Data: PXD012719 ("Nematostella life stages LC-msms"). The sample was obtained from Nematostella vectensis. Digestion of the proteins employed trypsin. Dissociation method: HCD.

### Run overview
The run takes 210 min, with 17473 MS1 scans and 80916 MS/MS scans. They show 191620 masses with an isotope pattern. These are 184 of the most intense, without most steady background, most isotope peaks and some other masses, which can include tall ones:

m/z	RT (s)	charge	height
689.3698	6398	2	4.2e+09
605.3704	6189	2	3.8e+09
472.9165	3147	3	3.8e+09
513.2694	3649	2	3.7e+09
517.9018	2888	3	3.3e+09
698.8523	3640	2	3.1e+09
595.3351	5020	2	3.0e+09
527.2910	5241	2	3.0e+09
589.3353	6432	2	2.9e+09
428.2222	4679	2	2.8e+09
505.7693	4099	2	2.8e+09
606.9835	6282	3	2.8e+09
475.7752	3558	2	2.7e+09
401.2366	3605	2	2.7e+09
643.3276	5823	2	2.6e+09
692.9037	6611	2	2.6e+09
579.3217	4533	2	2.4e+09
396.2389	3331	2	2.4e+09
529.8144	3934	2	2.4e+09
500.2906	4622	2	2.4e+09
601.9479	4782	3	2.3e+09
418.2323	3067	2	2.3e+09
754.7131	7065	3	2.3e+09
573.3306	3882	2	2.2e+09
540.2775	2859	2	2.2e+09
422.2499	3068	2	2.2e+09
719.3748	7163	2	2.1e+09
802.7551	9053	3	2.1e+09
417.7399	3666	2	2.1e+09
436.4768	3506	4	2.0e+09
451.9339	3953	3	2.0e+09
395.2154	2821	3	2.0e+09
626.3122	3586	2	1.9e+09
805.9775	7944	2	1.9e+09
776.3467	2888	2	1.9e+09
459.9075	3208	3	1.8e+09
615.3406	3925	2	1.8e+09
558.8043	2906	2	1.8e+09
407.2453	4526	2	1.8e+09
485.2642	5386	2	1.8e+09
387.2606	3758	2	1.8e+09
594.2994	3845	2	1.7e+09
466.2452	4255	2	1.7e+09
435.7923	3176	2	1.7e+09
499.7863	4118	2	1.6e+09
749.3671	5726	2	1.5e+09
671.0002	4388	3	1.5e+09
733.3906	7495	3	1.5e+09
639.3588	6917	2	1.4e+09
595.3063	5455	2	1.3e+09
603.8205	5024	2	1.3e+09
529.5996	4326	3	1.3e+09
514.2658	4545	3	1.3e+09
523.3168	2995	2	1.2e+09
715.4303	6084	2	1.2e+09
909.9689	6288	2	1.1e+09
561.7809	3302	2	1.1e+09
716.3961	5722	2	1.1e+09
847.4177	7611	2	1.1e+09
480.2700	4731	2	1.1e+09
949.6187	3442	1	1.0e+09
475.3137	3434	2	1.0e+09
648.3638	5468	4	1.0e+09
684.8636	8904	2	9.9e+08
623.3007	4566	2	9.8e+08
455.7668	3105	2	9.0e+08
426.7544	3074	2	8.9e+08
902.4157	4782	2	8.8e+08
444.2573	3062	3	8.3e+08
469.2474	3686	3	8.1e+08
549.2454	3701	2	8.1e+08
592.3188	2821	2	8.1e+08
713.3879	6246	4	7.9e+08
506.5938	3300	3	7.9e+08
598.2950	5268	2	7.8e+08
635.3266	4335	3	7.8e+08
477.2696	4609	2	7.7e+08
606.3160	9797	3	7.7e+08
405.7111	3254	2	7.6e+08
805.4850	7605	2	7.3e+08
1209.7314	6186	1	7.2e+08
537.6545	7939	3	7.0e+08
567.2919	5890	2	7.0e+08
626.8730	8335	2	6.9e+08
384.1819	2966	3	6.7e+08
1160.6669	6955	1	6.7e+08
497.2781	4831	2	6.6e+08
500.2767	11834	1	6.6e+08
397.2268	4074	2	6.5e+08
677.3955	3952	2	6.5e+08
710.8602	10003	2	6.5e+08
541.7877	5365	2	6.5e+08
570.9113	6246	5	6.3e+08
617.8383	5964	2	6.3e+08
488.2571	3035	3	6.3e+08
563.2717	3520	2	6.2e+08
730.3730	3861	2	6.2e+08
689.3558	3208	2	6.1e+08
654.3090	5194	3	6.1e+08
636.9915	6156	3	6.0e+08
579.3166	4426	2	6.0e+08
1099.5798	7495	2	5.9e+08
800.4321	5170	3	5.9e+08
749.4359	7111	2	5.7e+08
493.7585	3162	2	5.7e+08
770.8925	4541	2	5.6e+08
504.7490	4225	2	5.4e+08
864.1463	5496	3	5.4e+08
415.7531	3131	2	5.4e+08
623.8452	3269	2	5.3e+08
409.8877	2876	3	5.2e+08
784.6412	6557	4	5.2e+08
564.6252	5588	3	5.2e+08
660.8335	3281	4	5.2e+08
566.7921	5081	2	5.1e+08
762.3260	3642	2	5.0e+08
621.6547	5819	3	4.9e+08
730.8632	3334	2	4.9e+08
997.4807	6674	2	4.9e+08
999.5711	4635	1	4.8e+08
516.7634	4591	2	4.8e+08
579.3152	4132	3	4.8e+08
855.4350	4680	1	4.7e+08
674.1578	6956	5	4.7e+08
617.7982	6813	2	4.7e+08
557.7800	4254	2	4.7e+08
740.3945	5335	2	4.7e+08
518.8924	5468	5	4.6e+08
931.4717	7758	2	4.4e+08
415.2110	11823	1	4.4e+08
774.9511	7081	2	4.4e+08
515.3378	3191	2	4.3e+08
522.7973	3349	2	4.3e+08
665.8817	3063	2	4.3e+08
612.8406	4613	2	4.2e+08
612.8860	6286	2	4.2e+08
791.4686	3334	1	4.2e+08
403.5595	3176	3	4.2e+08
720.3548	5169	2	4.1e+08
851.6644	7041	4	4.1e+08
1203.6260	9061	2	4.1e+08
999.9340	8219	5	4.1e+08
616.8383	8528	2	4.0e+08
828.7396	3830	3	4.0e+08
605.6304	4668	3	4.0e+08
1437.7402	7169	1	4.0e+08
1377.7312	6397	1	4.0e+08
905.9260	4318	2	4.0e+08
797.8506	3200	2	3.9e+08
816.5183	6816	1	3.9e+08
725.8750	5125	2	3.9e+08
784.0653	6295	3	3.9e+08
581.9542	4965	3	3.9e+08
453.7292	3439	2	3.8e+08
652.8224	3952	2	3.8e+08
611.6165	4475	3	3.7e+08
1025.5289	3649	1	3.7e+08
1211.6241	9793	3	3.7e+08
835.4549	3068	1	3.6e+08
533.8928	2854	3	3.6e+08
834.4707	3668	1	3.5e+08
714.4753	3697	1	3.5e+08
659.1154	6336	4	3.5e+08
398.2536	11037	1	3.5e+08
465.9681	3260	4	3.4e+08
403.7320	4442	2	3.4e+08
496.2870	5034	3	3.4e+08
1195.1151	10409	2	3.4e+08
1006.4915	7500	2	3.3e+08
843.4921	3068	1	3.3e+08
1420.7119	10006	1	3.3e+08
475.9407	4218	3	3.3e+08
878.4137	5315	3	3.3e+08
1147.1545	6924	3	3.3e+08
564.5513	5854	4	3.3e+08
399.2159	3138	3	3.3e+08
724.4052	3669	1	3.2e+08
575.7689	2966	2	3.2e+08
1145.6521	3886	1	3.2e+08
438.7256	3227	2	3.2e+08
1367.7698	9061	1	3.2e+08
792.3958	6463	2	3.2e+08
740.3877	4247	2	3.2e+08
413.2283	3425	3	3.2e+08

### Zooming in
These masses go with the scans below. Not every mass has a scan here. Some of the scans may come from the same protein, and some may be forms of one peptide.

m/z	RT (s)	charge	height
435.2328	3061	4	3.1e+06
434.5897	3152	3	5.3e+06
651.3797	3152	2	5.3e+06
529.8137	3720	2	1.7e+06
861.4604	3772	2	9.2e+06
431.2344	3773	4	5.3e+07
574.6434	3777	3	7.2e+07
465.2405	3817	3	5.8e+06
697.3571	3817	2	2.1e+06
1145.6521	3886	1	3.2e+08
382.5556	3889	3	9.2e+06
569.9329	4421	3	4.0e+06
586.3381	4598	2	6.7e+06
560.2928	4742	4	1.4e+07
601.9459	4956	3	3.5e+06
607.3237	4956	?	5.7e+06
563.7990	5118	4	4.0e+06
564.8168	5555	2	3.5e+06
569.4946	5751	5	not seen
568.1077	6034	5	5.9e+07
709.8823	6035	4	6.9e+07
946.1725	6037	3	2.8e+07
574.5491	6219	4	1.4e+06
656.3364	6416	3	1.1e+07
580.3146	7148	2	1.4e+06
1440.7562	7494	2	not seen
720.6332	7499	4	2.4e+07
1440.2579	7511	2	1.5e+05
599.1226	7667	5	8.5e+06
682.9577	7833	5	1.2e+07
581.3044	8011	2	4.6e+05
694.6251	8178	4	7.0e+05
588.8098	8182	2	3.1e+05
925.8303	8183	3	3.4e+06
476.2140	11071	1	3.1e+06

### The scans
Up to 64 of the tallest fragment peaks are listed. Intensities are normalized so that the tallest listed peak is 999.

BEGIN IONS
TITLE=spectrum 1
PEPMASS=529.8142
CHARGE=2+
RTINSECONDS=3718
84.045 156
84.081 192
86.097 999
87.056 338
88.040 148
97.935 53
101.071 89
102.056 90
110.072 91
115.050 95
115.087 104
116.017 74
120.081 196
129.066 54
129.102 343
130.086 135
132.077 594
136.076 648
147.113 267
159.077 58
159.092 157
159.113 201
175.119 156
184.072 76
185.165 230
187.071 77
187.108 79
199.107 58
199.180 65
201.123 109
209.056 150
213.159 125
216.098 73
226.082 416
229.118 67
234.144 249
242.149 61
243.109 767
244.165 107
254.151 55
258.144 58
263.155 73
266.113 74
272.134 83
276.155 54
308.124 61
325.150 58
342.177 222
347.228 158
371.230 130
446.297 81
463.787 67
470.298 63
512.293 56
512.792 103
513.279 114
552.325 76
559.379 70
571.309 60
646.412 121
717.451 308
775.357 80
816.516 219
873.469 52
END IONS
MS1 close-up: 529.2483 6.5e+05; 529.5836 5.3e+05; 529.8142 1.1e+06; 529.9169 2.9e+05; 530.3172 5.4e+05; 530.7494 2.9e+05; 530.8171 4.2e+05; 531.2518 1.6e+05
Ion assignments:
m/z 84.045: immonium Q-NH3
m/z 84.081: immonium K-NH3
m/z 86.097: immonium L/I
m/z 87.056: a1
m/z 101.071: immonium Q
m/z 129.102: y1-H2O
m/z 130.086: y1-NH3
m/z 147.113: y1
m/z 159.077: internal AS
m/z 185.165: internal LV-CO
m/z 201.123: internal SL
m/z 213.159: internal LV
m/z 226.082: b2-NH3
m/z 234.144: y2
m/z 243.109: b2
m/z 258.144: internal VAS
m/z 325.150: b3-NH3
m/z 342.177: b3
m/z 347.228: y3
m/z 371.230: internal VASL
m/z 446.297: y4
m/z 463.787: y9-H2O++
m/z 559.379: y5
m/z 646.412: y6
m/z 717.451: y7
m/z 816.516: y8
Call: NQVASLVISK [0.99]

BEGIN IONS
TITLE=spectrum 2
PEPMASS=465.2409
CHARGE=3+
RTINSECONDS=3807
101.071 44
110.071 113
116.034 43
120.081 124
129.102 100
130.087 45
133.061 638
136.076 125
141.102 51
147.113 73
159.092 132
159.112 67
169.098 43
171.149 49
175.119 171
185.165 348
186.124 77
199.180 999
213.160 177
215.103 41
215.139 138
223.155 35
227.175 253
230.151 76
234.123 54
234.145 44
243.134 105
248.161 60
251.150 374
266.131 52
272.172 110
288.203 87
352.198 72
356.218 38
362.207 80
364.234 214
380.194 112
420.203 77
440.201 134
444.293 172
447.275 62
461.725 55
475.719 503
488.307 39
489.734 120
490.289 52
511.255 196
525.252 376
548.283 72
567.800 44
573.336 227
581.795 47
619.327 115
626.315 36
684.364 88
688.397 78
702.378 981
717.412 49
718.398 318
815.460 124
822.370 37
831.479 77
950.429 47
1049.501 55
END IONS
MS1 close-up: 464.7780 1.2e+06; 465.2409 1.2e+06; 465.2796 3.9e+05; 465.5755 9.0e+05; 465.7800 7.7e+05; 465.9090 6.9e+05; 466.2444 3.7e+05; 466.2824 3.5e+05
Ion assignments:
m/z 101.071: immonium Q
m/z 110.071: immonium H
m/z 116.034: y1-NH3
m/z 120.081: immonium F
m/z 133.061: y1
m/z 141.102: a2
m/z 169.098: b2
m/z 215.103: y2-NH3
m/z 475.719: b8++
m/z 525.252: b9++
m/z 581.795: b10++
m/z 822.370: b7
m/z 950.429: b8
m/z 1049.501: b9
Call: APTFHHMQVLVN [0.99]

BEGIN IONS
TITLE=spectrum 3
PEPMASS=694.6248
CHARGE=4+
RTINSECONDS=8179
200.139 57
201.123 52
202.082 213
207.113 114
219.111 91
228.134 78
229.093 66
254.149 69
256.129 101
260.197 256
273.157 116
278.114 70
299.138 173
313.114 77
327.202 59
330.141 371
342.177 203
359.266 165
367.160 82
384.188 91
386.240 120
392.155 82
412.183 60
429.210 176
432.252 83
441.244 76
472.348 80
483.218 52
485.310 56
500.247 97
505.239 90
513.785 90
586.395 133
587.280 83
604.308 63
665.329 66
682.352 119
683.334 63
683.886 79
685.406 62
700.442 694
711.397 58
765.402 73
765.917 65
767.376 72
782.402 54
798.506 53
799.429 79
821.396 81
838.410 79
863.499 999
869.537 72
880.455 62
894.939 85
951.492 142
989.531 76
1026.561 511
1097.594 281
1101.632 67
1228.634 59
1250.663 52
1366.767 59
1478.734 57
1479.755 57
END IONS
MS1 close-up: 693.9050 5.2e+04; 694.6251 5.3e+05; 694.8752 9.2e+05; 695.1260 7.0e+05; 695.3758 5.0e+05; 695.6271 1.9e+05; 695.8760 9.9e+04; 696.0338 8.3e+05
Ion assignments:
m/z 200.139: internal QV-CO
m/z 201.123: internal SL
m/z 202.082: b2
m/z 228.134: internal QV
m/z 229.093: internal NN
m/z 260.197: y2
m/z 273.157: internal SK[+57.0215]
m/z 278.114: internal YN
m/z 313.114: b3-NH3
m/z 327.202: internal NLV
m/z 330.141: b3
m/z 342.177: internal NQV
m/z 359.266: y3
m/z 386.240: internal ISK[+57.0215]
m/z 392.155: internal YNN
m/z 412.183: b4-NH3
m/z 429.210: b4
m/z 432.252: y7++
m/z 441.244: internal NNLV
m/z 472.348: y4
m/z 483.218: b5-NH3
m/z 485.310: internal VISK[+57.0215]
m/z 500.247: b5
m/z 505.239: internal YNNL
m/z 513.785: y8++
m/z 586.395: y5
m/z 587.280: b6
m/z 682.352: b7-H2O
m/z 683.334: b7-NH3
m/z 683.886: b13-H2O++
m/z 700.442: y6
m/z 765.917: b14-NH3++
m/z 782.402: b8-NH3
m/z 799.429: b8
m/z 863.499: y7
m/z 880.455: y14-NH3++
m/z 1026.561: y8
m/z 1097.594: y9
m/z 1228.634: y10
m/z 1366.767: b13-H2O
m/z 1478.734: y12
Call: SNQVASLVISK[+57.0215]LSYMAYYNNLVLK [0.70]; or something else [0.30]

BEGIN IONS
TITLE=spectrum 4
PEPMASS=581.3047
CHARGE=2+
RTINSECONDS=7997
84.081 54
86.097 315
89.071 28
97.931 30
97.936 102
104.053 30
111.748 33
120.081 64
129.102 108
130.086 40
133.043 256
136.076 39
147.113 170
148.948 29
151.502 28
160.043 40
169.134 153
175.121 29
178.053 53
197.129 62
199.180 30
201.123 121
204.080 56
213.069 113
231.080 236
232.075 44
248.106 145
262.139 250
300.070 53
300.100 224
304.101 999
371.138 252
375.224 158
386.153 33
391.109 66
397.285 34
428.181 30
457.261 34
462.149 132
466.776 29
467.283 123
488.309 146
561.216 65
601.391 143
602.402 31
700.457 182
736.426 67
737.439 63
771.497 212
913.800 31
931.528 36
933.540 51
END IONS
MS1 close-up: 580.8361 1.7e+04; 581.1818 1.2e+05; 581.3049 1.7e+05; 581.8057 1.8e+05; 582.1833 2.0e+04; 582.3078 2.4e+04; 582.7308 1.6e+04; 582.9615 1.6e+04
Ion assignments:
m/z 84.081: immonium K-NH3
m/z 86.097: immonium L/I
m/z 104.053: immonium M
m/z 129.102: y1-H2O
m/z 130.086: y1-NH3
m/z 133.043: immonium C(cam)
m/z 147.113: y1
m/z 160.043: b1
m/z 204.080: internal AC[+57.0215]-CO
m/z 213.069: b2-H2O
m/z 231.080: b2
m/z 232.075: internal AC[+57.0215]
m/z 262.139: y2
m/z 375.224: y3
m/z 391.109: b3
m/z 457.261: y8-H2O++
m/z 462.149: b4
m/z 488.309: y4
m/z 561.216: b5
m/z 601.391: y5
m/z 700.457: y6
m/z 771.497: y7
m/z 931.528: y8
Call: [+27.9949]-MAC[+57.0215]AVLLLDK [0.85]; or something else [0.15]

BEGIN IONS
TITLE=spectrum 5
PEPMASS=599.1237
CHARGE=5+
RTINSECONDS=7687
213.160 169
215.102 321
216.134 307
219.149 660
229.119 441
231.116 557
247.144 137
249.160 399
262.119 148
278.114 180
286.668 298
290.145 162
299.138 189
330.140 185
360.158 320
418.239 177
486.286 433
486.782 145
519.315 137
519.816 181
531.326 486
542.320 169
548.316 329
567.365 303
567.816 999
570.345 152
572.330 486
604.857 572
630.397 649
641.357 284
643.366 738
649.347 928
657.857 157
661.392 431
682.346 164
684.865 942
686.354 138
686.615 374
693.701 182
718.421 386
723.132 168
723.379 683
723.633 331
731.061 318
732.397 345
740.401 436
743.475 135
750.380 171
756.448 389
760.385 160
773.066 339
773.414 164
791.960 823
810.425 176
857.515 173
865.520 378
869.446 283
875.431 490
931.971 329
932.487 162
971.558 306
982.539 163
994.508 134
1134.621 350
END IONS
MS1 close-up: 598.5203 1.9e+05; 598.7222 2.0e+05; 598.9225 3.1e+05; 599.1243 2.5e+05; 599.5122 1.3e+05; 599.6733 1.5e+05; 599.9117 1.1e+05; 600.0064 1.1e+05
Ion assignments:
m/z 290.145: y2
m/z 330.140: b3
m/z 418.239: y3
m/z 486.286: y8++
m/z 531.326: y4
m/z 567.816: y9++
m/z 630.397: y5
m/z 649.347: y10++
m/z 682.346: b7-H2O
m/z 684.865: y11++
m/z 731.061: y18+++
m/z 743.475: y6
m/z 750.380: y12++
m/z 857.515: y7
m/z 875.431: y14++
m/z 931.971: y15++
m/z 971.558: y8
m/z 1134.621: y9
Call: SNQVASLVISKLSYMAYYNNLVLKDR via the M+2 peak [0.99]

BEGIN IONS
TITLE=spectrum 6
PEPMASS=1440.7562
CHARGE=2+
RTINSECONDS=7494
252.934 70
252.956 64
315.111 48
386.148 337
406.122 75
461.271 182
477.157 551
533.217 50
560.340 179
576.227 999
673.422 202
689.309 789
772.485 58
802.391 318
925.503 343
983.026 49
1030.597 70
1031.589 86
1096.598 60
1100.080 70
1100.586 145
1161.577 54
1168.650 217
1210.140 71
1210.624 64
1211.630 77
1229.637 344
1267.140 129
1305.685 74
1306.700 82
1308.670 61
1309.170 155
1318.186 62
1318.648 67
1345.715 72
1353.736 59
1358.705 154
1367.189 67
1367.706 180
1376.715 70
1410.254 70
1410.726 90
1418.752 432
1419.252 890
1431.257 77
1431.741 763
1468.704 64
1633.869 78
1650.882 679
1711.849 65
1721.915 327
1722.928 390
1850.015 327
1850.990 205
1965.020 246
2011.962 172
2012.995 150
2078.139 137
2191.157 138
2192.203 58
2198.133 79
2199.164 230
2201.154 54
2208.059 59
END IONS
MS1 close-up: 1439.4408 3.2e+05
Ion assignments: none made
Call: unknown

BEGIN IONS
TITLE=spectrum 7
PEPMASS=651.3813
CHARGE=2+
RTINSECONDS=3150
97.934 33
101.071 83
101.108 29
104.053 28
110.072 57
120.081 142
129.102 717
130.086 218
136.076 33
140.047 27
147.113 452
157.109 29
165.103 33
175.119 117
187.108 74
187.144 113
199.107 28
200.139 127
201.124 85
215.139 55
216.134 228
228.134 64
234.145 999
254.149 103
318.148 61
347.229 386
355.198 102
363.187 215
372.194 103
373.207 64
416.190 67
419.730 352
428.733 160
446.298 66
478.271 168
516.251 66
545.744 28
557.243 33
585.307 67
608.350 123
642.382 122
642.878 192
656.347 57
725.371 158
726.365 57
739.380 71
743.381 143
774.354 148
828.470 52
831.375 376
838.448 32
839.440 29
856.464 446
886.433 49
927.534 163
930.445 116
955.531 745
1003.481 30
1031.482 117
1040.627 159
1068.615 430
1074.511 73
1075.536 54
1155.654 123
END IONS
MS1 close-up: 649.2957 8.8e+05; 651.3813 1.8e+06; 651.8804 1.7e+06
Compared with scan 1, the neutral mass is about 243.13 Da heavier. Recurring here: that scan's y1, y2, y3 and y4. Shifted by that mass: that scan's b3 to 585.307 (b5 here).
Ion assignments:
m/z 101.071: immonium Q
m/z 101.108: immonium K
m/z 129.102: y1-H2O
m/z 130.086: y1-NH3
m/z 147.113: y1
m/z 200.139: internal QV-CO
m/z 201.124: internal SL
m/z 216.134: y2-H2O
m/z 228.134: internal QV
m/z 234.145: y2
m/z 347.229: y3
m/z 363.187: b7-H2O++
m/z 372.194: b7++
m/z 419.730: b8-H2O++
m/z 428.733: b8++
m/z 446.298: y4
m/z 478.271: b9++
m/z 585.307: b5
m/z 642.382: prec-H2O++
m/z 642.878: prec-H2O++ M+1
m/z 656.347: b6
m/z 725.371: b7-H2O
m/z 743.381: b7
m/z 828.470: a8
m/z 838.448: b8-H2O
m/z 839.440: b8-NH3
m/z 856.464: b8
m/z 927.534: a9
m/z 955.531: b9
m/z 1040.627: a10
m/z 1068.615: b10
m/z 1155.654: b11
Call: RSNQVASLVISK [0.99]

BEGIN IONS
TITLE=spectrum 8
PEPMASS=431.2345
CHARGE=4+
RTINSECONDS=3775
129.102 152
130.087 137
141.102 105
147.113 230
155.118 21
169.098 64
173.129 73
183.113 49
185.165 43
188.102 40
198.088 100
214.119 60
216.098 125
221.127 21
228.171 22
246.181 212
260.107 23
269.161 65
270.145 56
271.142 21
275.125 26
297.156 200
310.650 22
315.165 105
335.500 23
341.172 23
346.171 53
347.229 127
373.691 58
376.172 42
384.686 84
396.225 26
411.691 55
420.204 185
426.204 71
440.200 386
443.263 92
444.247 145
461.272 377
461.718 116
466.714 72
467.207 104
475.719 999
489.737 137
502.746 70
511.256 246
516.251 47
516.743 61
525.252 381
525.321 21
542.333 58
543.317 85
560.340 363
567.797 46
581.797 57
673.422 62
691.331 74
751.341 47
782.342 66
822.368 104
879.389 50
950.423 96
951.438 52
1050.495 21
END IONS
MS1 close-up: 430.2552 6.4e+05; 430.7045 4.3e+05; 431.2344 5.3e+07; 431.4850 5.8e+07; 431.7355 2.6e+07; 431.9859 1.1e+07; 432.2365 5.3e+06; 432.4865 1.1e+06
Compared with scan 2, the neutral mass is about 328.21 Da heavier. The peaks in common include scan 2's b2, b7, b8, b8++, b9++ and b10++. Moved by the same mass: that scan's y1 to 461.272 (y4 here).
Ion assignments:
m/z 129.102: y1-H2O
m/z 130.087: y1-NH3
m/z 141.102: a2
m/z 147.113: y1
m/z 169.098: b2
m/z 188.102: internal NT-CO
m/z 198.088: internal NT-H2O
m/z 214.119: internal VN
m/z 216.098: internal NT
m/z 228.171: y2-H2O
m/z 246.181: y2
m/z 260.107: internal MQ
m/z 270.145: b3
m/z 275.125: internal HH
m/z 297.156: internal VNT-H2O
m/z 315.165: internal VNT
m/z 346.171: b6++
m/z 347.229: y3
m/z 411.691: b7++
m/z 443.263: y4-H2O
m/z 444.247: y4-NH3
m/z 461.272: y4
m/z 466.714: b8-H2O++
m/z 467.207: b8-NH3++
m/z 475.719: b8++
m/z 516.251: b9-H2O++
m/z 516.743: b9-NH3++
m/z 525.252: b9++
m/z 542.333: y5-H2O
m/z 543.317: y5-NH3
m/z 560.340: y5
m/z 581.797: b10++
m/z 673.422: y6
m/z 691.331: b6
m/z 822.368: b7
m/z 950.423: b8
Call: APTFHHMQVLVNTVK [0.99]

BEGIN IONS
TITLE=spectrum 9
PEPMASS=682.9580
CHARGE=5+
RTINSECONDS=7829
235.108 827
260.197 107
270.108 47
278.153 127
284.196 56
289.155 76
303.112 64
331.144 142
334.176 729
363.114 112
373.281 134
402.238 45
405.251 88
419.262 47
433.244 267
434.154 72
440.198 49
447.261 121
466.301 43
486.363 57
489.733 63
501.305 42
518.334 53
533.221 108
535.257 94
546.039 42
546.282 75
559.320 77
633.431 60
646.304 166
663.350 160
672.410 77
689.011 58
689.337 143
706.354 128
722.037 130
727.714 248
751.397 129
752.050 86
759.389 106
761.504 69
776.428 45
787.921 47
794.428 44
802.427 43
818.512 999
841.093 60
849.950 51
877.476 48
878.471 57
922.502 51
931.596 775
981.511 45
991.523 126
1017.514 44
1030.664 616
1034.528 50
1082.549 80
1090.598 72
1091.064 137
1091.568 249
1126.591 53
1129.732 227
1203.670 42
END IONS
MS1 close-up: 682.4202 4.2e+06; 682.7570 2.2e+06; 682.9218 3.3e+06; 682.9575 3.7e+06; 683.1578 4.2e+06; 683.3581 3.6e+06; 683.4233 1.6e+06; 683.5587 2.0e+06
Ion assignments: none made
Call: no peptide assigned

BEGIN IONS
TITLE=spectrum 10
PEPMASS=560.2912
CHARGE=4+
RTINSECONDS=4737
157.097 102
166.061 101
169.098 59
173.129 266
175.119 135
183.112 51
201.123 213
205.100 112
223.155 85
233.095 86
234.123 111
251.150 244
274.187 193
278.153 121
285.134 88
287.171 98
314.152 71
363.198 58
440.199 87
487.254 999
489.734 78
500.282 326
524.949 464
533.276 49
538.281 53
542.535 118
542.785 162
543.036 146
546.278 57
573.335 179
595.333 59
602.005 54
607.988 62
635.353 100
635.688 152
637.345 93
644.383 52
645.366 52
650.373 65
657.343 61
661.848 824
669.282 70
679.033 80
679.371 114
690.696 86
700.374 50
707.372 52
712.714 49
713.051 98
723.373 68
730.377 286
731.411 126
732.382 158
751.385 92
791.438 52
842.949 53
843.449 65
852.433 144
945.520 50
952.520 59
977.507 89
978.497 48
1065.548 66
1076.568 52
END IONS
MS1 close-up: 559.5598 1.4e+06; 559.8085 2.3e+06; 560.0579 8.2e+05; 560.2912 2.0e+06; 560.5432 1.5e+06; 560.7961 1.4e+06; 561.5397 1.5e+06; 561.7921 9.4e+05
Against scan 8, the neutral mass is about 516.23 Da heavier. Recurring here: scan 8's b2. Moved by the same mass: scan 8's y4 to 977.507 (y8 here), y5 to 1076.568 (y9 here).
Ion assignments:
m/z 169.098: b2
m/z 278.153: y2
m/z 542.535: y18++++
m/z 542.785: y18++++ M+1
m/z 543.036: y18++++ M+2
m/z 595.333: y10++
m/z 607.988: y15+++
m/z 690.696: y17+++
m/z 842.949: y14++
m/z 843.449: b15-H2O++
m/z 977.507: y8
m/z 1076.568: y9
Call: APTFHHMQVLVNTVKQEMK [0.90]

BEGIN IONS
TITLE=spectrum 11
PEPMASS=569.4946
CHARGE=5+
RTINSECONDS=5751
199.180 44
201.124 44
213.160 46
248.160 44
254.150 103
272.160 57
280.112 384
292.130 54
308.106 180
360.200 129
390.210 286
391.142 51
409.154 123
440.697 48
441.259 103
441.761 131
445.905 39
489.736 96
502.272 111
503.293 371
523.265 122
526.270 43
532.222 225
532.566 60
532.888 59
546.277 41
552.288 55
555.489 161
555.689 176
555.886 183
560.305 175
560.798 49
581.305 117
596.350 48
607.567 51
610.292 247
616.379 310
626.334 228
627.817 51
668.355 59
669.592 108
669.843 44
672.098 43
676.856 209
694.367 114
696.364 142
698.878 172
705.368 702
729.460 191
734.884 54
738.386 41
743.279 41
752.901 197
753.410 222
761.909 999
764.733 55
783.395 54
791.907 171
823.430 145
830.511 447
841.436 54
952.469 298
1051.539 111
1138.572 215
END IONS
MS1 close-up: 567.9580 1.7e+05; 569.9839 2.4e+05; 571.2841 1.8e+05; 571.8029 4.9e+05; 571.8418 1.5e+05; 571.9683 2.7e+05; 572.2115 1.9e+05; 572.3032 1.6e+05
Ion assignments:
m/z 360.200: y3
m/z 523.265: y4
m/z 610.292: y5
m/z 734.884: y12++
m/z 738.386: y6
m/z 783.395: y13-NH3++
m/z 791.907: y13++
m/z 841.436: y14++
Call: APTFHHMQVLVNTVK[+14.0157]QEMKSYGQR [0.15]; or APTFHHMQVLVNTVKQE[+14.0157]MKSYGQR [0.15]; or something else [0.70]

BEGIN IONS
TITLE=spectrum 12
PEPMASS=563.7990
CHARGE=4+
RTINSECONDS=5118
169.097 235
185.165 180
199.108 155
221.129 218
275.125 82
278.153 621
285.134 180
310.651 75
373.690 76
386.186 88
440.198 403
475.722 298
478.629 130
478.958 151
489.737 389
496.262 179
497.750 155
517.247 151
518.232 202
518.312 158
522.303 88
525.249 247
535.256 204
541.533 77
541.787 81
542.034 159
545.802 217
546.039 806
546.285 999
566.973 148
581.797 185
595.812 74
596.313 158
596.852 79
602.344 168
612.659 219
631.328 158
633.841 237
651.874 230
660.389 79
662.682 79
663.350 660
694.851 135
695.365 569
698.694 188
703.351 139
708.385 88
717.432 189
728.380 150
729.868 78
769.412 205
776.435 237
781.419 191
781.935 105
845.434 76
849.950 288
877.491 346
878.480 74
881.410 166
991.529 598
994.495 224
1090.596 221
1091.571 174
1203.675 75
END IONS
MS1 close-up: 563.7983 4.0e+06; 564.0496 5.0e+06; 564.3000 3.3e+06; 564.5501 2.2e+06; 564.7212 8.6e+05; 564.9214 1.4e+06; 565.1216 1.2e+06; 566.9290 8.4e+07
Ion assignments:
m/z 169.097: b2
m/z 199.108: internal PT
m/z 275.125: internal HH
m/z 278.153: y2
m/z 285.134: internal FH
m/z 386.186: internal TFH
m/z 475.722: b8++
m/z 496.262: y8++
m/z 517.247: y4-H2O
m/z 518.232: y4-NH3
m/z 525.249: b9++
m/z 535.256: y4
m/z 545.802: y9++
m/z 546.039: y18++++
m/z 546.285: y18++++ M+1
m/z 566.973: y14+++
m/z 581.797: b10++
m/z 602.344: y10++
m/z 612.659: y15+++
m/z 631.328: b11++
m/z 651.874: y11++
m/z 695.365: y17+++
m/z 729.868: b13-H2O++
m/z 776.435: y6
m/z 781.419: y13++
m/z 849.950: y14++
m/z 877.491: y7
m/z 991.529: y8
m/z 1090.596: y9
m/z 1203.675: y10
Call: APTFHHMQVLVNTVK[+14.0157]QEMK [0.35]; or something else [0.65]

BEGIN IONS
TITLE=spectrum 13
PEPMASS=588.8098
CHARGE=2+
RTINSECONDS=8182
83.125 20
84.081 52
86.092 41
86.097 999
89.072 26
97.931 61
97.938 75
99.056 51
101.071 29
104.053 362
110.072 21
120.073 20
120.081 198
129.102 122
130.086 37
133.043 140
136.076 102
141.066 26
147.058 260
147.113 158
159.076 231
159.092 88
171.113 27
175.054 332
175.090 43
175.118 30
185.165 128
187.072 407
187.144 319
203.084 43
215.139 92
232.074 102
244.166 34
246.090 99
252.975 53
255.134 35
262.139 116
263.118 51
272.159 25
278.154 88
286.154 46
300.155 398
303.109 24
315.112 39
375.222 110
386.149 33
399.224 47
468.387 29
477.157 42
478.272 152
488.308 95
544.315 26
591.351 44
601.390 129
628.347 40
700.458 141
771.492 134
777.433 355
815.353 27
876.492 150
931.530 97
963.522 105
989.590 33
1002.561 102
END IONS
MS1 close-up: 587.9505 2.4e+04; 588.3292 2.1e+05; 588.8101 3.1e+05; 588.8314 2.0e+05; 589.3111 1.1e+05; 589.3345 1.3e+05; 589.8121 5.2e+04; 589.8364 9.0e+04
Against scan 4, the neutral mass is about 15.01 Da heavier. Shared peaks include that scan's y1, y2, y3, y4, y5, y6, y7 and y8. Moved by the same mass: scan 4's b1 to 175.054, b2 to 246.090, b4 to 477.157.
Ion assignments:
m/z 84.081: immonium K-NH3
m/z 86.097: immonium L/I
m/z 104.053: immonium M
m/z 129.102: y1-H2O
m/z 130.086: y1-NH3
m/z 133.043: immonium C(cam)
m/z 147.058: a1
m/z 147.113: y1
m/z 171.113: internal AV
m/z 175.054: b1
m/z 232.074: internal AC[+57.0215]
m/z 246.090: b2
m/z 262.139: y2
m/z 303.109: internal AC[+57.0215]A
m/z 375.222: y3
m/z 477.157: b4
m/z 488.308: y4
m/z 601.390: y5
m/z 700.458: y6
m/z 771.492: y7
m/z 931.530: y8
m/z 1002.561: y9
Call: [+43.0058]-MAC[+57.0215]AVLLLDK [0.90]

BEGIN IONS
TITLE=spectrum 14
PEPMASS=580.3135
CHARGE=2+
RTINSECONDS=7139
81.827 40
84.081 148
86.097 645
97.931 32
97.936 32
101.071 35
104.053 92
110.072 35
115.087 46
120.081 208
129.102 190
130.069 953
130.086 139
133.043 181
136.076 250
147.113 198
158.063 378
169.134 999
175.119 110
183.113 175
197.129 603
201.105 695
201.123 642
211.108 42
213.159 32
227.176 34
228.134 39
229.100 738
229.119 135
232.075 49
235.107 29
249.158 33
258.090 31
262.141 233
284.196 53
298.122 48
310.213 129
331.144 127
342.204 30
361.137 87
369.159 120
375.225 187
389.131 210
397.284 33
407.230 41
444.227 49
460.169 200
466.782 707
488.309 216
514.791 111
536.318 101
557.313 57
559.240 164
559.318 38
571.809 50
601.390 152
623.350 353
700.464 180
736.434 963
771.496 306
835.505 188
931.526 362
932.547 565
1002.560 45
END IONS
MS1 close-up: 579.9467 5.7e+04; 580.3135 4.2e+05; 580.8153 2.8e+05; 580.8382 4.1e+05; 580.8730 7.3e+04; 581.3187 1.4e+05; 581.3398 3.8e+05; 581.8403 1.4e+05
Relative to scan 4, the neutral mass is about 1.98 Da lighter. Recurring here: scan 4's y1, y2, y3, y4, y5, y6, y7 and y8. Shifted by that mass: scan 4's b1 to 158.063, b2 to 229.100, b3 to 389.131, b4 to 460.169, b5 to 559.240.
Ion assignments:
m/z 84.081: immonium K-NH3
m/z 86.097: immonium L/I
m/z 104.053: immonium M
m/z 129.102: y1-H2O
m/z 130.069: a1
m/z 130.086: y1-NH3
m/z 133.043: immonium C(cam)
m/z 147.113: y1
m/z 158.063: b1
m/z 201.105: a2
m/z 201.123: internal LD-CO
m/z 213.159: internal VL
m/z 227.176: internal LL
m/z 229.100: b2
m/z 229.119: internal LD
m/z 232.075: internal AC[+57.0215]
m/z 262.141: y2
m/z 284.196: internal AVL
m/z 331.144: internal C[+57.0215]AV
m/z 342.204: internal LLD
m/z 361.137: a3
m/z 375.225: y3
m/z 389.131: b3
m/z 397.284: internal AVLL
m/z 444.227: internal C[+57.0215]AVL
m/z 460.169: b4
m/z 488.309: y4
m/z 559.240: b5
m/z 571.809: prec-NH3++
m/z 601.390: y5
m/z 700.464: y6
m/z 771.496: y7
m/z 931.526: y8
m/z 1002.560: y9
Call: [+26.0157]-MAC[+57.0215]AVLLLDK [0.90]

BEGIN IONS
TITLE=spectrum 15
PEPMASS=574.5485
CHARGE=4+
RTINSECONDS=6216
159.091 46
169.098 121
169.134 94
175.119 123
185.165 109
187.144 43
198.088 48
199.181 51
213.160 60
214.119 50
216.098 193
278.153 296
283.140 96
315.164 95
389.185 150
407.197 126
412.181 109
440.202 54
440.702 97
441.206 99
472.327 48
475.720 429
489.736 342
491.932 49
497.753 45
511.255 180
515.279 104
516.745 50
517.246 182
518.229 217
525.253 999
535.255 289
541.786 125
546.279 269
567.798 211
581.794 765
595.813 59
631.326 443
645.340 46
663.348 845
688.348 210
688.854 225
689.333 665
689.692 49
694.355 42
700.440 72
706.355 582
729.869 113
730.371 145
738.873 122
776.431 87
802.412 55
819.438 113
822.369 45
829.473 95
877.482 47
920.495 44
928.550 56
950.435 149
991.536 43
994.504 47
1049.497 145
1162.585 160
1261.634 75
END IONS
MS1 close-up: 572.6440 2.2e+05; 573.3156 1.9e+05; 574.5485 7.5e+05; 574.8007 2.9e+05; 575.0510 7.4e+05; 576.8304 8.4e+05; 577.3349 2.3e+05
Ion assignments: none made
Call: no peptide assigned

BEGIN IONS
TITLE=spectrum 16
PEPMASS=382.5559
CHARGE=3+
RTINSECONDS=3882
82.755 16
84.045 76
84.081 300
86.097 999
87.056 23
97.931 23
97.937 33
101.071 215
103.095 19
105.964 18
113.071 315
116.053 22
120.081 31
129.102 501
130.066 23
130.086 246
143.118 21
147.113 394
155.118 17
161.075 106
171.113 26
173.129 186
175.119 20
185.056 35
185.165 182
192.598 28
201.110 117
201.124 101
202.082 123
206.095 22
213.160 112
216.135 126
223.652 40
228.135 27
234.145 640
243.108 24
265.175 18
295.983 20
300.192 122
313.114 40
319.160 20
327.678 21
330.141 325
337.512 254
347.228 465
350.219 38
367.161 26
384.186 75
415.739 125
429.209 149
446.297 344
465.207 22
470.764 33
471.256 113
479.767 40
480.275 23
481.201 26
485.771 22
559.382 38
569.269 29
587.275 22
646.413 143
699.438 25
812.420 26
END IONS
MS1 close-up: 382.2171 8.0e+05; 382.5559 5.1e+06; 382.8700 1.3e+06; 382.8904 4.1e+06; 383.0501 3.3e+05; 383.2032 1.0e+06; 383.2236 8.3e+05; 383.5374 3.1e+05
Relative to scan 1, the neutral mass is about 87.03 Da heavier. Recurring here: that scan's y1, y2, y3, y4, y5 and y6. Moved by the same mass: that scan's b2 to 330.141 (b3 here), b3 to 429.209 (b4 here).
Ion assignments:
m/z 84.045: immonium Q-NH3
m/z 84.081: immonium K-NH3
m/z 86.097: immonium L/I
m/z 87.056: immonium N
m/z 101.071: immonium Q
m/z 129.102: y1-H2O
m/z 130.086: y1-NH3
m/z 143.118: internal VA-CO
m/z 147.113: y1
m/z 171.113: internal VA
m/z 173.129: internal SL-CO
m/z 185.056: b2-NH3
m/z 185.165: internal LV-CO
m/z 201.124: internal SL
m/z 202.082: b2
m/z 213.160: internal LV
m/z 216.135: y2-H2O
m/z 223.652: y4++
m/z 228.135: internal QV
m/z 234.145: y2
m/z 243.108: internal NQ
m/z 300.192: internal SLV
m/z 313.114: b3-NH3
m/z 330.141: b3
m/z 347.228: y3
m/z 350.219: y7-H2O++
m/z 429.209: b4
m/z 446.297: y4
m/z 559.382: y5
m/z 569.269: b6-H2O
m/z 587.275: b6
m/z 646.413: y6
m/z 699.438: y7-H2O
Call: SNQVASLVISK [0.99]

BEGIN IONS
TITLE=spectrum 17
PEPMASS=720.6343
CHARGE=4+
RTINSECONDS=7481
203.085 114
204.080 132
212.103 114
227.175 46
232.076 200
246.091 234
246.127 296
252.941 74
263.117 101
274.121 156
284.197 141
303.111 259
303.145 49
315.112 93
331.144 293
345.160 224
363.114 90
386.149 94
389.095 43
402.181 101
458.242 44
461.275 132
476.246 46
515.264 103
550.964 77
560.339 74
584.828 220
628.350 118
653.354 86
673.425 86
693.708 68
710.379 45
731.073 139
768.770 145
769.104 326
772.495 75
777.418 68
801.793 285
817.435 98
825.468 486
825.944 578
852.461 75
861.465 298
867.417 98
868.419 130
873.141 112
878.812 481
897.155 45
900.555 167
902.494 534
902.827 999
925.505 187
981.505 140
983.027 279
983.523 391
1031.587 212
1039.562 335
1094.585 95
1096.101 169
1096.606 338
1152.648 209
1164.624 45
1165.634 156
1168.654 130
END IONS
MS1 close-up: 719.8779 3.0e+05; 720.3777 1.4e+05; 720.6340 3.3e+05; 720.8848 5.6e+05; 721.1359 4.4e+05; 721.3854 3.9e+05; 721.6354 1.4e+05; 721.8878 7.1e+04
Ion assignments: none made
Call: no reliable match

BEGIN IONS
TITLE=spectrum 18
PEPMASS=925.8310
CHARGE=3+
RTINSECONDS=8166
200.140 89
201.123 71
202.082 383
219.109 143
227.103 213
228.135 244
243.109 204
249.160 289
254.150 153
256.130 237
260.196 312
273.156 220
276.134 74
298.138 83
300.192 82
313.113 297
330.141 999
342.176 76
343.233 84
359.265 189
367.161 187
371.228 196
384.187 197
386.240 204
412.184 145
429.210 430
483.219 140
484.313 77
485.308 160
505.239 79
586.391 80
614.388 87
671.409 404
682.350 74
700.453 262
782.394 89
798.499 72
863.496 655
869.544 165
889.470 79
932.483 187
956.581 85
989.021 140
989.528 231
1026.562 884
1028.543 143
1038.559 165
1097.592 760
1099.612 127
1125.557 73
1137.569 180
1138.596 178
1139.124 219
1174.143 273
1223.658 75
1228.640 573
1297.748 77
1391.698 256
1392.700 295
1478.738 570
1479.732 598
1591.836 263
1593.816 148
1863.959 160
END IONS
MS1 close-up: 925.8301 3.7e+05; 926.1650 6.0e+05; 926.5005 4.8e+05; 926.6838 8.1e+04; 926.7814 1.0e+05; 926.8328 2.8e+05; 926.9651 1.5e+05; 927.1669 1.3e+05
Relative to scan 16, the neutral mass is about 1629.83 Da heavier. Recurring here: that scan's b2, b3 and b4. Shifted by that mass, divided by the ion's charge: scan 16's y2 to 1863.959 (y15 here), y4++ to 1038.559 (y17++ here).
Ion assignments:
m/z 200.140: internal QV-CO
m/z 201.123: internal SL
m/z 202.082: b2
m/z 228.135: internal QV
m/z 243.109: internal NQ
m/z 260.196: y2
m/z 273.156: internal SK[+57.0215]
m/z 300.192: internal SLV
m/z 313.113: b3-NH3
m/z 330.141: b3
m/z 342.176: internal NQV
m/z 359.265: y3
m/z 371.228: internal VASL
m/z 386.240: internal ISK[+57.0215]
m/z 412.184: b4-NH3
m/z 429.210: b4
m/z 483.219: b5-NH3
m/z 485.308: internal VISK[+57.0215]
m/z 505.239: internal YNNL
m/z 586.391: y5
m/z 682.350: b7-H2O
m/z 782.394: b8-NH3
m/z 863.496: y7
m/z 932.483: y15++
m/z 989.021: y16++
m/z 989.528: y16++ M+1
m/z 1026.562: y8
m/z 1038.559: y17++
m/z 1097.592: y9
m/z 1174.143: y20++
m/z 1223.658: y21++
m/z 1228.640: y10
m/z 1297.748: b12
m/z 1391.698: y11
m/z 1392.700: y11 M+1
m/z 1478.738: y12
m/z 1479.732: y12 M+1
m/z 1591.836: y13
m/z 1863.959: y15
Call: SNQVASLVISK[+57.0215]LSYMAYYNNLVLK [0.70]; or something else [0.30]

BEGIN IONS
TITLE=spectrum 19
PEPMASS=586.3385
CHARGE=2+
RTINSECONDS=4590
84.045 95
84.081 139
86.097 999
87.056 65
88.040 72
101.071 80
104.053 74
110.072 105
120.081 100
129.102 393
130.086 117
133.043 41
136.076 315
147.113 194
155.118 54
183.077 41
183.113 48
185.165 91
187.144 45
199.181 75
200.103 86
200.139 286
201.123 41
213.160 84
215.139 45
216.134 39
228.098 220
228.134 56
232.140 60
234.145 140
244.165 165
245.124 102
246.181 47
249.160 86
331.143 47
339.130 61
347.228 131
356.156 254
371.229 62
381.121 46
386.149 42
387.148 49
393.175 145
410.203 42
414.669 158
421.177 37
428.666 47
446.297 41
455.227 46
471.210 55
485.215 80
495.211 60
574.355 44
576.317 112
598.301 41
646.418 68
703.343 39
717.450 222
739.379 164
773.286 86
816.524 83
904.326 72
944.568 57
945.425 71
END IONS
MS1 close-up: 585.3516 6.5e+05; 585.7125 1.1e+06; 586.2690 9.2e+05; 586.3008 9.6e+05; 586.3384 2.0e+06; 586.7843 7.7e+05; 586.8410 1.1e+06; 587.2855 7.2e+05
Against scan 16, this peptide measures about 26.02 Da heavier. Shared peaks include scan 16's y1, y2, y3, y4 and y6. Moved by the same mass: that scan's b2 to 228.098, b3 to 356.156, b4 to 455.227.
Ion assignments:
m/z 84.045: immonium Q-NH3
m/z 84.081: immonium K-NH3
m/z 86.097: immonium L/I
m/z 87.056: immonium N
m/z 101.071: immonium Q
m/z 129.102: y1-H2O
m/z 130.086: y1-NH3
m/z 147.113: y1
m/z 200.103: a2
m/z 216.134: y2-H2O
m/z 228.098: b2
m/z 234.145: y2
m/z 339.130: b3-NH3
m/z 347.228: y3
m/z 356.156: b3
m/z 371.229: internal VASL
m/z 446.297: y4
m/z 455.227: b4
m/z 646.418: y6
m/z 717.450: y7
m/z 816.524: y8
Call: [+26.0157]-SNQVASLVISK [0.80]; or something else [0.20]

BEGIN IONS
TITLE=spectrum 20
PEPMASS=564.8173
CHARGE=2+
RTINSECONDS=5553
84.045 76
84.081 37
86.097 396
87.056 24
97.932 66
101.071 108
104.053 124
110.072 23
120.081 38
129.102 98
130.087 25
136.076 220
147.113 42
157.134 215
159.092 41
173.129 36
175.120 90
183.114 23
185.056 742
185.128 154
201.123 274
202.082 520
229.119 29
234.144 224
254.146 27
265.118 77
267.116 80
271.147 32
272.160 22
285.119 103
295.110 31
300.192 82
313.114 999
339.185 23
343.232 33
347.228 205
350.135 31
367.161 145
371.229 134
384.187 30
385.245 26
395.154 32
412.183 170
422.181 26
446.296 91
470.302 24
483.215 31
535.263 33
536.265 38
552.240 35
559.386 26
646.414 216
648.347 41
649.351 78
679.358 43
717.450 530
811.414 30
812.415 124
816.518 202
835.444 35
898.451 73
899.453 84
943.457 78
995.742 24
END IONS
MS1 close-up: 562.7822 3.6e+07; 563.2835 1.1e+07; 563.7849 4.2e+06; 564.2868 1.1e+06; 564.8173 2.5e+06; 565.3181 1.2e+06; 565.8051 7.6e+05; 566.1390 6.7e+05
Compared with scan 16, this peptide measures about 17.03 Da lighter. Recurring here: scan 16's b2, y1, y2, y3, y4, y5 and y6. Moved by the same mass: that scan's b3 to 313.114, b4 to 412.183.
Ion assignments:
m/z 84.081: immonium K-NH3
m/z 86.097: immonium L/I
m/z 87.056: immonium N
m/z 129.102: y1-H2O
m/z 130.087: y1-NH3
m/z 147.113: y1
m/z 173.129: internal SL-CO
m/z 183.114: internal SL-H2O
m/z 185.056: b2-NH3
m/z 201.123: internal SL
m/z 202.082: b2
m/z 234.144: y2
m/z 272.160: internal ASL
m/z 285.119: a3
m/z 300.192: internal SLV
m/z 313.114: b3
m/z 347.228: y3
m/z 371.229: internal VASL
m/z 384.187: a4
m/z 395.154: b4-NH3
m/z 412.183: b4
m/z 446.296: y4
m/z 483.215: b5
m/z 552.240: b6-H2O
m/z 559.386: y5
m/z 646.414: y6
m/z 717.450: y7
m/z 816.518: y8
Call: SNQ[-17.0265]VASLVISK [0.55]; or SN[-17.0265]QVASLVISK [0.20]; or something else [0.25]

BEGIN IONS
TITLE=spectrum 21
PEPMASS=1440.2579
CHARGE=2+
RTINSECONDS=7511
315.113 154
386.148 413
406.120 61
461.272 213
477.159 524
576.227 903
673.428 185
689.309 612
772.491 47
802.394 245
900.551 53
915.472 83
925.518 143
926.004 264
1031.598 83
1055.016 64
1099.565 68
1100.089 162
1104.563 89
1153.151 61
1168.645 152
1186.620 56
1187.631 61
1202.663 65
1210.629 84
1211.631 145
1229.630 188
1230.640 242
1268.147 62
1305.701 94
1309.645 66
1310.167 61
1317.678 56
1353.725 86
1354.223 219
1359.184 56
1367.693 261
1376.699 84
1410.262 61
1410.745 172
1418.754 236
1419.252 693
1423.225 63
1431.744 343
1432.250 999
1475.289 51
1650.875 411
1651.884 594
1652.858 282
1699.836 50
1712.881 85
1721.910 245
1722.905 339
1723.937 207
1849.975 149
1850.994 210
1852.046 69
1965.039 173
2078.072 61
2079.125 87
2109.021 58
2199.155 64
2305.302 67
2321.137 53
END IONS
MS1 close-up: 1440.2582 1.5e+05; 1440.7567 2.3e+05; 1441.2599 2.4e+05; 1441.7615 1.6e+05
Ion assignments:
m/z 406.120: b3
m/z 461.272: y4
m/z 477.159: b4
m/z 576.227: b5
m/z 673.428: y6
m/z 689.309: b6
m/z 772.491: y7
m/z 802.394: b7
m/z 900.551: y8
m/z 915.472: b8
m/z 925.518: y16++
m/z 1031.598: y9
m/z 1168.645: y10
m/z 1211.631: b11-H2O
m/z 1229.630: b11
m/z 1230.640: b11 M+1
m/z 1305.701: y11
m/z 1309.645: b12-NH3
m/z 1317.678: b23++
m/z 1431.744: prec-NH3++
m/z 1432.250: prec-NH3++ M+1
m/z 1650.875: y14
m/z 1651.884: y14 M+1
m/z 1721.910: y15
m/z 1722.905: y15 M+1
m/z 1965.039: y17
Call: [+43.0058]-MAC[+57.0215]AVLLLDKAPTFHHMQVLVNTVK [0.90]

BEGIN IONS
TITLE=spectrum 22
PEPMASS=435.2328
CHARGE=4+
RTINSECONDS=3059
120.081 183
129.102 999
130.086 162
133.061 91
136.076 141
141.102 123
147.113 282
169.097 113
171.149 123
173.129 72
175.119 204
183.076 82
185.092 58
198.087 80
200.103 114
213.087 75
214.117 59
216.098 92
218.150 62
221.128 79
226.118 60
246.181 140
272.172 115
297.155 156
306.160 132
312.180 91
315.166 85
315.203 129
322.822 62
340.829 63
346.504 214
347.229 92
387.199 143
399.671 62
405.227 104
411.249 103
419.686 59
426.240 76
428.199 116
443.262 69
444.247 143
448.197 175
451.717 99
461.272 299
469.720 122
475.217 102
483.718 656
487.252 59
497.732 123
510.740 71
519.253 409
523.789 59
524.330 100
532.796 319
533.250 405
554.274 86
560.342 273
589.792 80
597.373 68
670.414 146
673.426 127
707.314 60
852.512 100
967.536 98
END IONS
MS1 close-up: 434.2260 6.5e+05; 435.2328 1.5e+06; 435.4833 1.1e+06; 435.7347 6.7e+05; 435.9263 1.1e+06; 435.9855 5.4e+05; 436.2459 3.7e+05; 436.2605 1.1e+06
Compared with scan 8, this peptide measures about 15.99 Da heavier. Shared peaks include that scan's b2, y1, y2, y3, y4, y5 and y6. Shifted by that mass, divided by the ion's charge: that scan's b7++ to 419.686, b8++ to 483.718, b9++ to 533.250, b10++ to 589.792.
Ion assignments:
m/z 120.081: immonium F
m/z 129.102: y1-H2O
m/z 130.086: y1-NH3
m/z 141.102: a2
m/z 147.113: y1
m/z 169.097: b2
m/z 246.181: y2
m/z 297.155: internal VNT-H2O
m/z 315.166: internal VNT
m/z 347.229: y3
m/z 419.686: b7++
m/z 443.262: y4-H2O
m/z 444.247: y4-NH3
m/z 461.272: y4
m/z 483.718: b8++
m/z 533.250: b9++
m/z 554.274: b5
m/z 560.342: y5
m/z 589.792: b10++
m/z 673.426: y6
Call: APTFHHM[+15.9949]QVLVNTVK [0.98]

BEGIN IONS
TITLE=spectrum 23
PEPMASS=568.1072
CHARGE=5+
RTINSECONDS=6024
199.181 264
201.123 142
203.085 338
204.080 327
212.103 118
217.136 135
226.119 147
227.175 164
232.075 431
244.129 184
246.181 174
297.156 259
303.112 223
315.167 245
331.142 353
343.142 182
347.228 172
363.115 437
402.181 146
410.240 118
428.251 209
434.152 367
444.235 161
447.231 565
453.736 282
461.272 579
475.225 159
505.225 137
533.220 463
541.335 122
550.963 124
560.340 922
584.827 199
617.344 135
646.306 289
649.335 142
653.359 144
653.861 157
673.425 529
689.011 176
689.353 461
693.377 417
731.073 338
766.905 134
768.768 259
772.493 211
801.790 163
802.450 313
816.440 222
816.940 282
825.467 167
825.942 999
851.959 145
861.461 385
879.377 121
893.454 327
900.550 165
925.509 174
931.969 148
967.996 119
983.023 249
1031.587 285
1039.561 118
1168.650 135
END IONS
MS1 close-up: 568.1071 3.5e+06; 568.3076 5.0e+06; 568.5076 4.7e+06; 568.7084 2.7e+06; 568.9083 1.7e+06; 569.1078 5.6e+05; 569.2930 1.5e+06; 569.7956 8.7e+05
Relative to scan 21, this peptide measures about 43.00 Da lighter. Recurring here: scan 21's y4, y6, y7, y8, y9, y10 and y16++. Moved by the same mass: that scan's b3 to 363.115, b4 to 434.152, b5 to 533.220, b6 to 646.306.
Ion assignments:
m/z 199.181: internal LL-CO
m/z 201.123: internal TV
m/z 203.085: b2
m/z 204.080: internal AC[+57.0215]-CO
m/z 227.175: internal LL
m/z 232.075: internal AC[+57.0215]
m/z 244.129: internal DK
m/z 246.181: y2
m/z 303.112: internal AC[+57.0215]A
m/z 315.167: internal DKA
m/z 331.142: internal C[+57.0215]AV
m/z 347.228: y3
m/z 363.115: b3
m/z 402.181: internal AC[+57.0215]AV
m/z 428.251: internal LDKA
m/z 434.152: b4
m/z 461.272: y4
m/z 505.225: a5
m/z 533.220: b5
m/z 550.963: y14+++
m/z 560.340: y5
m/z 584.827: y10++
m/z 617.344: y16+++
m/z 646.306: b6
m/z 653.359: y11++
m/z 653.861: y11++ M+1
m/z 673.425: y6
m/z 689.011: b18+++
m/z 693.377: y18+++
m/z 731.073: y19+++
m/z 768.768: y20+++
m/z 772.493: y7
m/z 801.790: y21+++
m/z 816.940: y14-H2O++
m/z 825.467: y22+++
m/z 825.942: y14++
m/z 861.461: y15++
m/z 900.550: y8
m/z 925.509: y16++
m/z 983.023: y17++
m/z 1031.587: y9
m/z 1039.561: y18++
m/z 1168.650: y10
Call: MAC[+57.0215]AVLLLDKAPTFHHMQVLVNTVK [0.99]

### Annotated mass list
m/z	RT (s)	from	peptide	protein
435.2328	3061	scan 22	APTFHHM[+15.9949]QVLVNTVK	Vitellogenin (A7S177)
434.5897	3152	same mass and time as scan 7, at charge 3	RSNQVASLVISK	Vitellogenin (A7S177)
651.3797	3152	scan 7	RSNQVASLVISK	Vitellogenin (A7S177)
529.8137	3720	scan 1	NQVASLVISK	Vitellogenin (A7S177)
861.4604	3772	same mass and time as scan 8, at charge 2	APTFHHMQVLVNTVK	Vitellogenin (A7S177)
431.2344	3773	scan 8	APTFHHMQVLVNTVK	Vitellogenin (A7S177)
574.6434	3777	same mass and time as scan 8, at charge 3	APTFHHMQVLVNTVK	Vitellogenin (A7S177)
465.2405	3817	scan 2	APTFHHMQVLVN	Vitellogenin (A7S177)
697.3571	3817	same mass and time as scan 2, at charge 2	APTFHHMQVLVN	Vitellogenin (A7S177)
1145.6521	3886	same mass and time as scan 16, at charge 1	SNQVASLVISK	Vitellogenin (A7S177)
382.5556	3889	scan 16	SNQVASLVISK	Vitellogenin (A7S177)
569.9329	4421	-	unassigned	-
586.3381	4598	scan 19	[+26.0157]-SNQVASLVISK (uncertain)	Vitellogenin (A7S177), if the peptide is right
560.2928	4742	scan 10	APTFHHMQVLVNTVKQEMK	Vitellogenin (A7S177)
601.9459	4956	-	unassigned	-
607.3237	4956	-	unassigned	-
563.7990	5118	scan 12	APTFHHMQVLVNTVK[+14.0157]QEMK (only a guess)	Vitellogenin (A7S177), if the peptide is right
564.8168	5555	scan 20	SNQ[-17.0265]VASLVISK (uncertain)	Vitellogenin (A7S177), if the peptide is right
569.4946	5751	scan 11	APTFHHMQVLVNTVK[+14.0157]QEMKSYGQR (only a guess)	Vitellogenin (A7S177), if the peptide is right
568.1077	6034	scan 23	MAC[+57.0215]AVLLLDKAPTFHHMQVLVNTVK	Vitellogenin (A7S177)
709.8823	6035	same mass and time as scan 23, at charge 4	MAC[+57.0215]AVLLLDKAPTFHHMQVLVNTVK	Vitellogenin (A7S177)
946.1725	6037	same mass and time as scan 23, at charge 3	MAC[+57.0215]AVLLLDKAPTFHHMQVLVNTVK	Vitellogenin (A7S177)
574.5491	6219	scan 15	unassigned	-
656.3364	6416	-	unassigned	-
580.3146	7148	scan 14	[+26.0157]-MAC[+57.0215]AVLLLDK	Vitellogenin (A7S177)
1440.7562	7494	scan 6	unassigned	-
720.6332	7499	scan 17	unassigned	-
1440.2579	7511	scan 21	[+43.0058]-MAC[+57.0215]AVLLLDKAPTFHHMQVLVNTVK	Vitellogenin (A7S177)
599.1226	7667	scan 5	SNQVASLVISKLSYMAYYNNLVLKDR via the M+2 peak	Vitellogenin (A7S177)
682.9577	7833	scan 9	unassigned	-
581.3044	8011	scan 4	[+27.9949]-MAC[+57.0215]AVLLLDK	Vitellogenin (A7S177)
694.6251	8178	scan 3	SNQVASLVISK[+57.0215]LSYMAYYNNLVLK (uncertain)	Vitellogenin (A7S177), if the peptide is right
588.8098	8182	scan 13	[+43.0058]-MAC[+57.0215]AVLLLDK	Vitellogenin (A7S177)
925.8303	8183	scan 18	SNQVASLVISK[+57.0215]LSYMAYYNNLVLK (uncertain)	Vitellogenin (A7S177), if the peptide is right
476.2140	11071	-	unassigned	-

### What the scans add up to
- Scans 1, 2, 4, 5, 7, 8, 10, 13, 14, 16, 21, 22 and 23: 9 peptides of Vitellogenin (NEMVEDRAFT_v1g205229, A7S177). These scans cover residues 632-660 and 665-691 of its 1488 residues. Scans 3, 11, 12, 18, 19 and 20 may belong here too.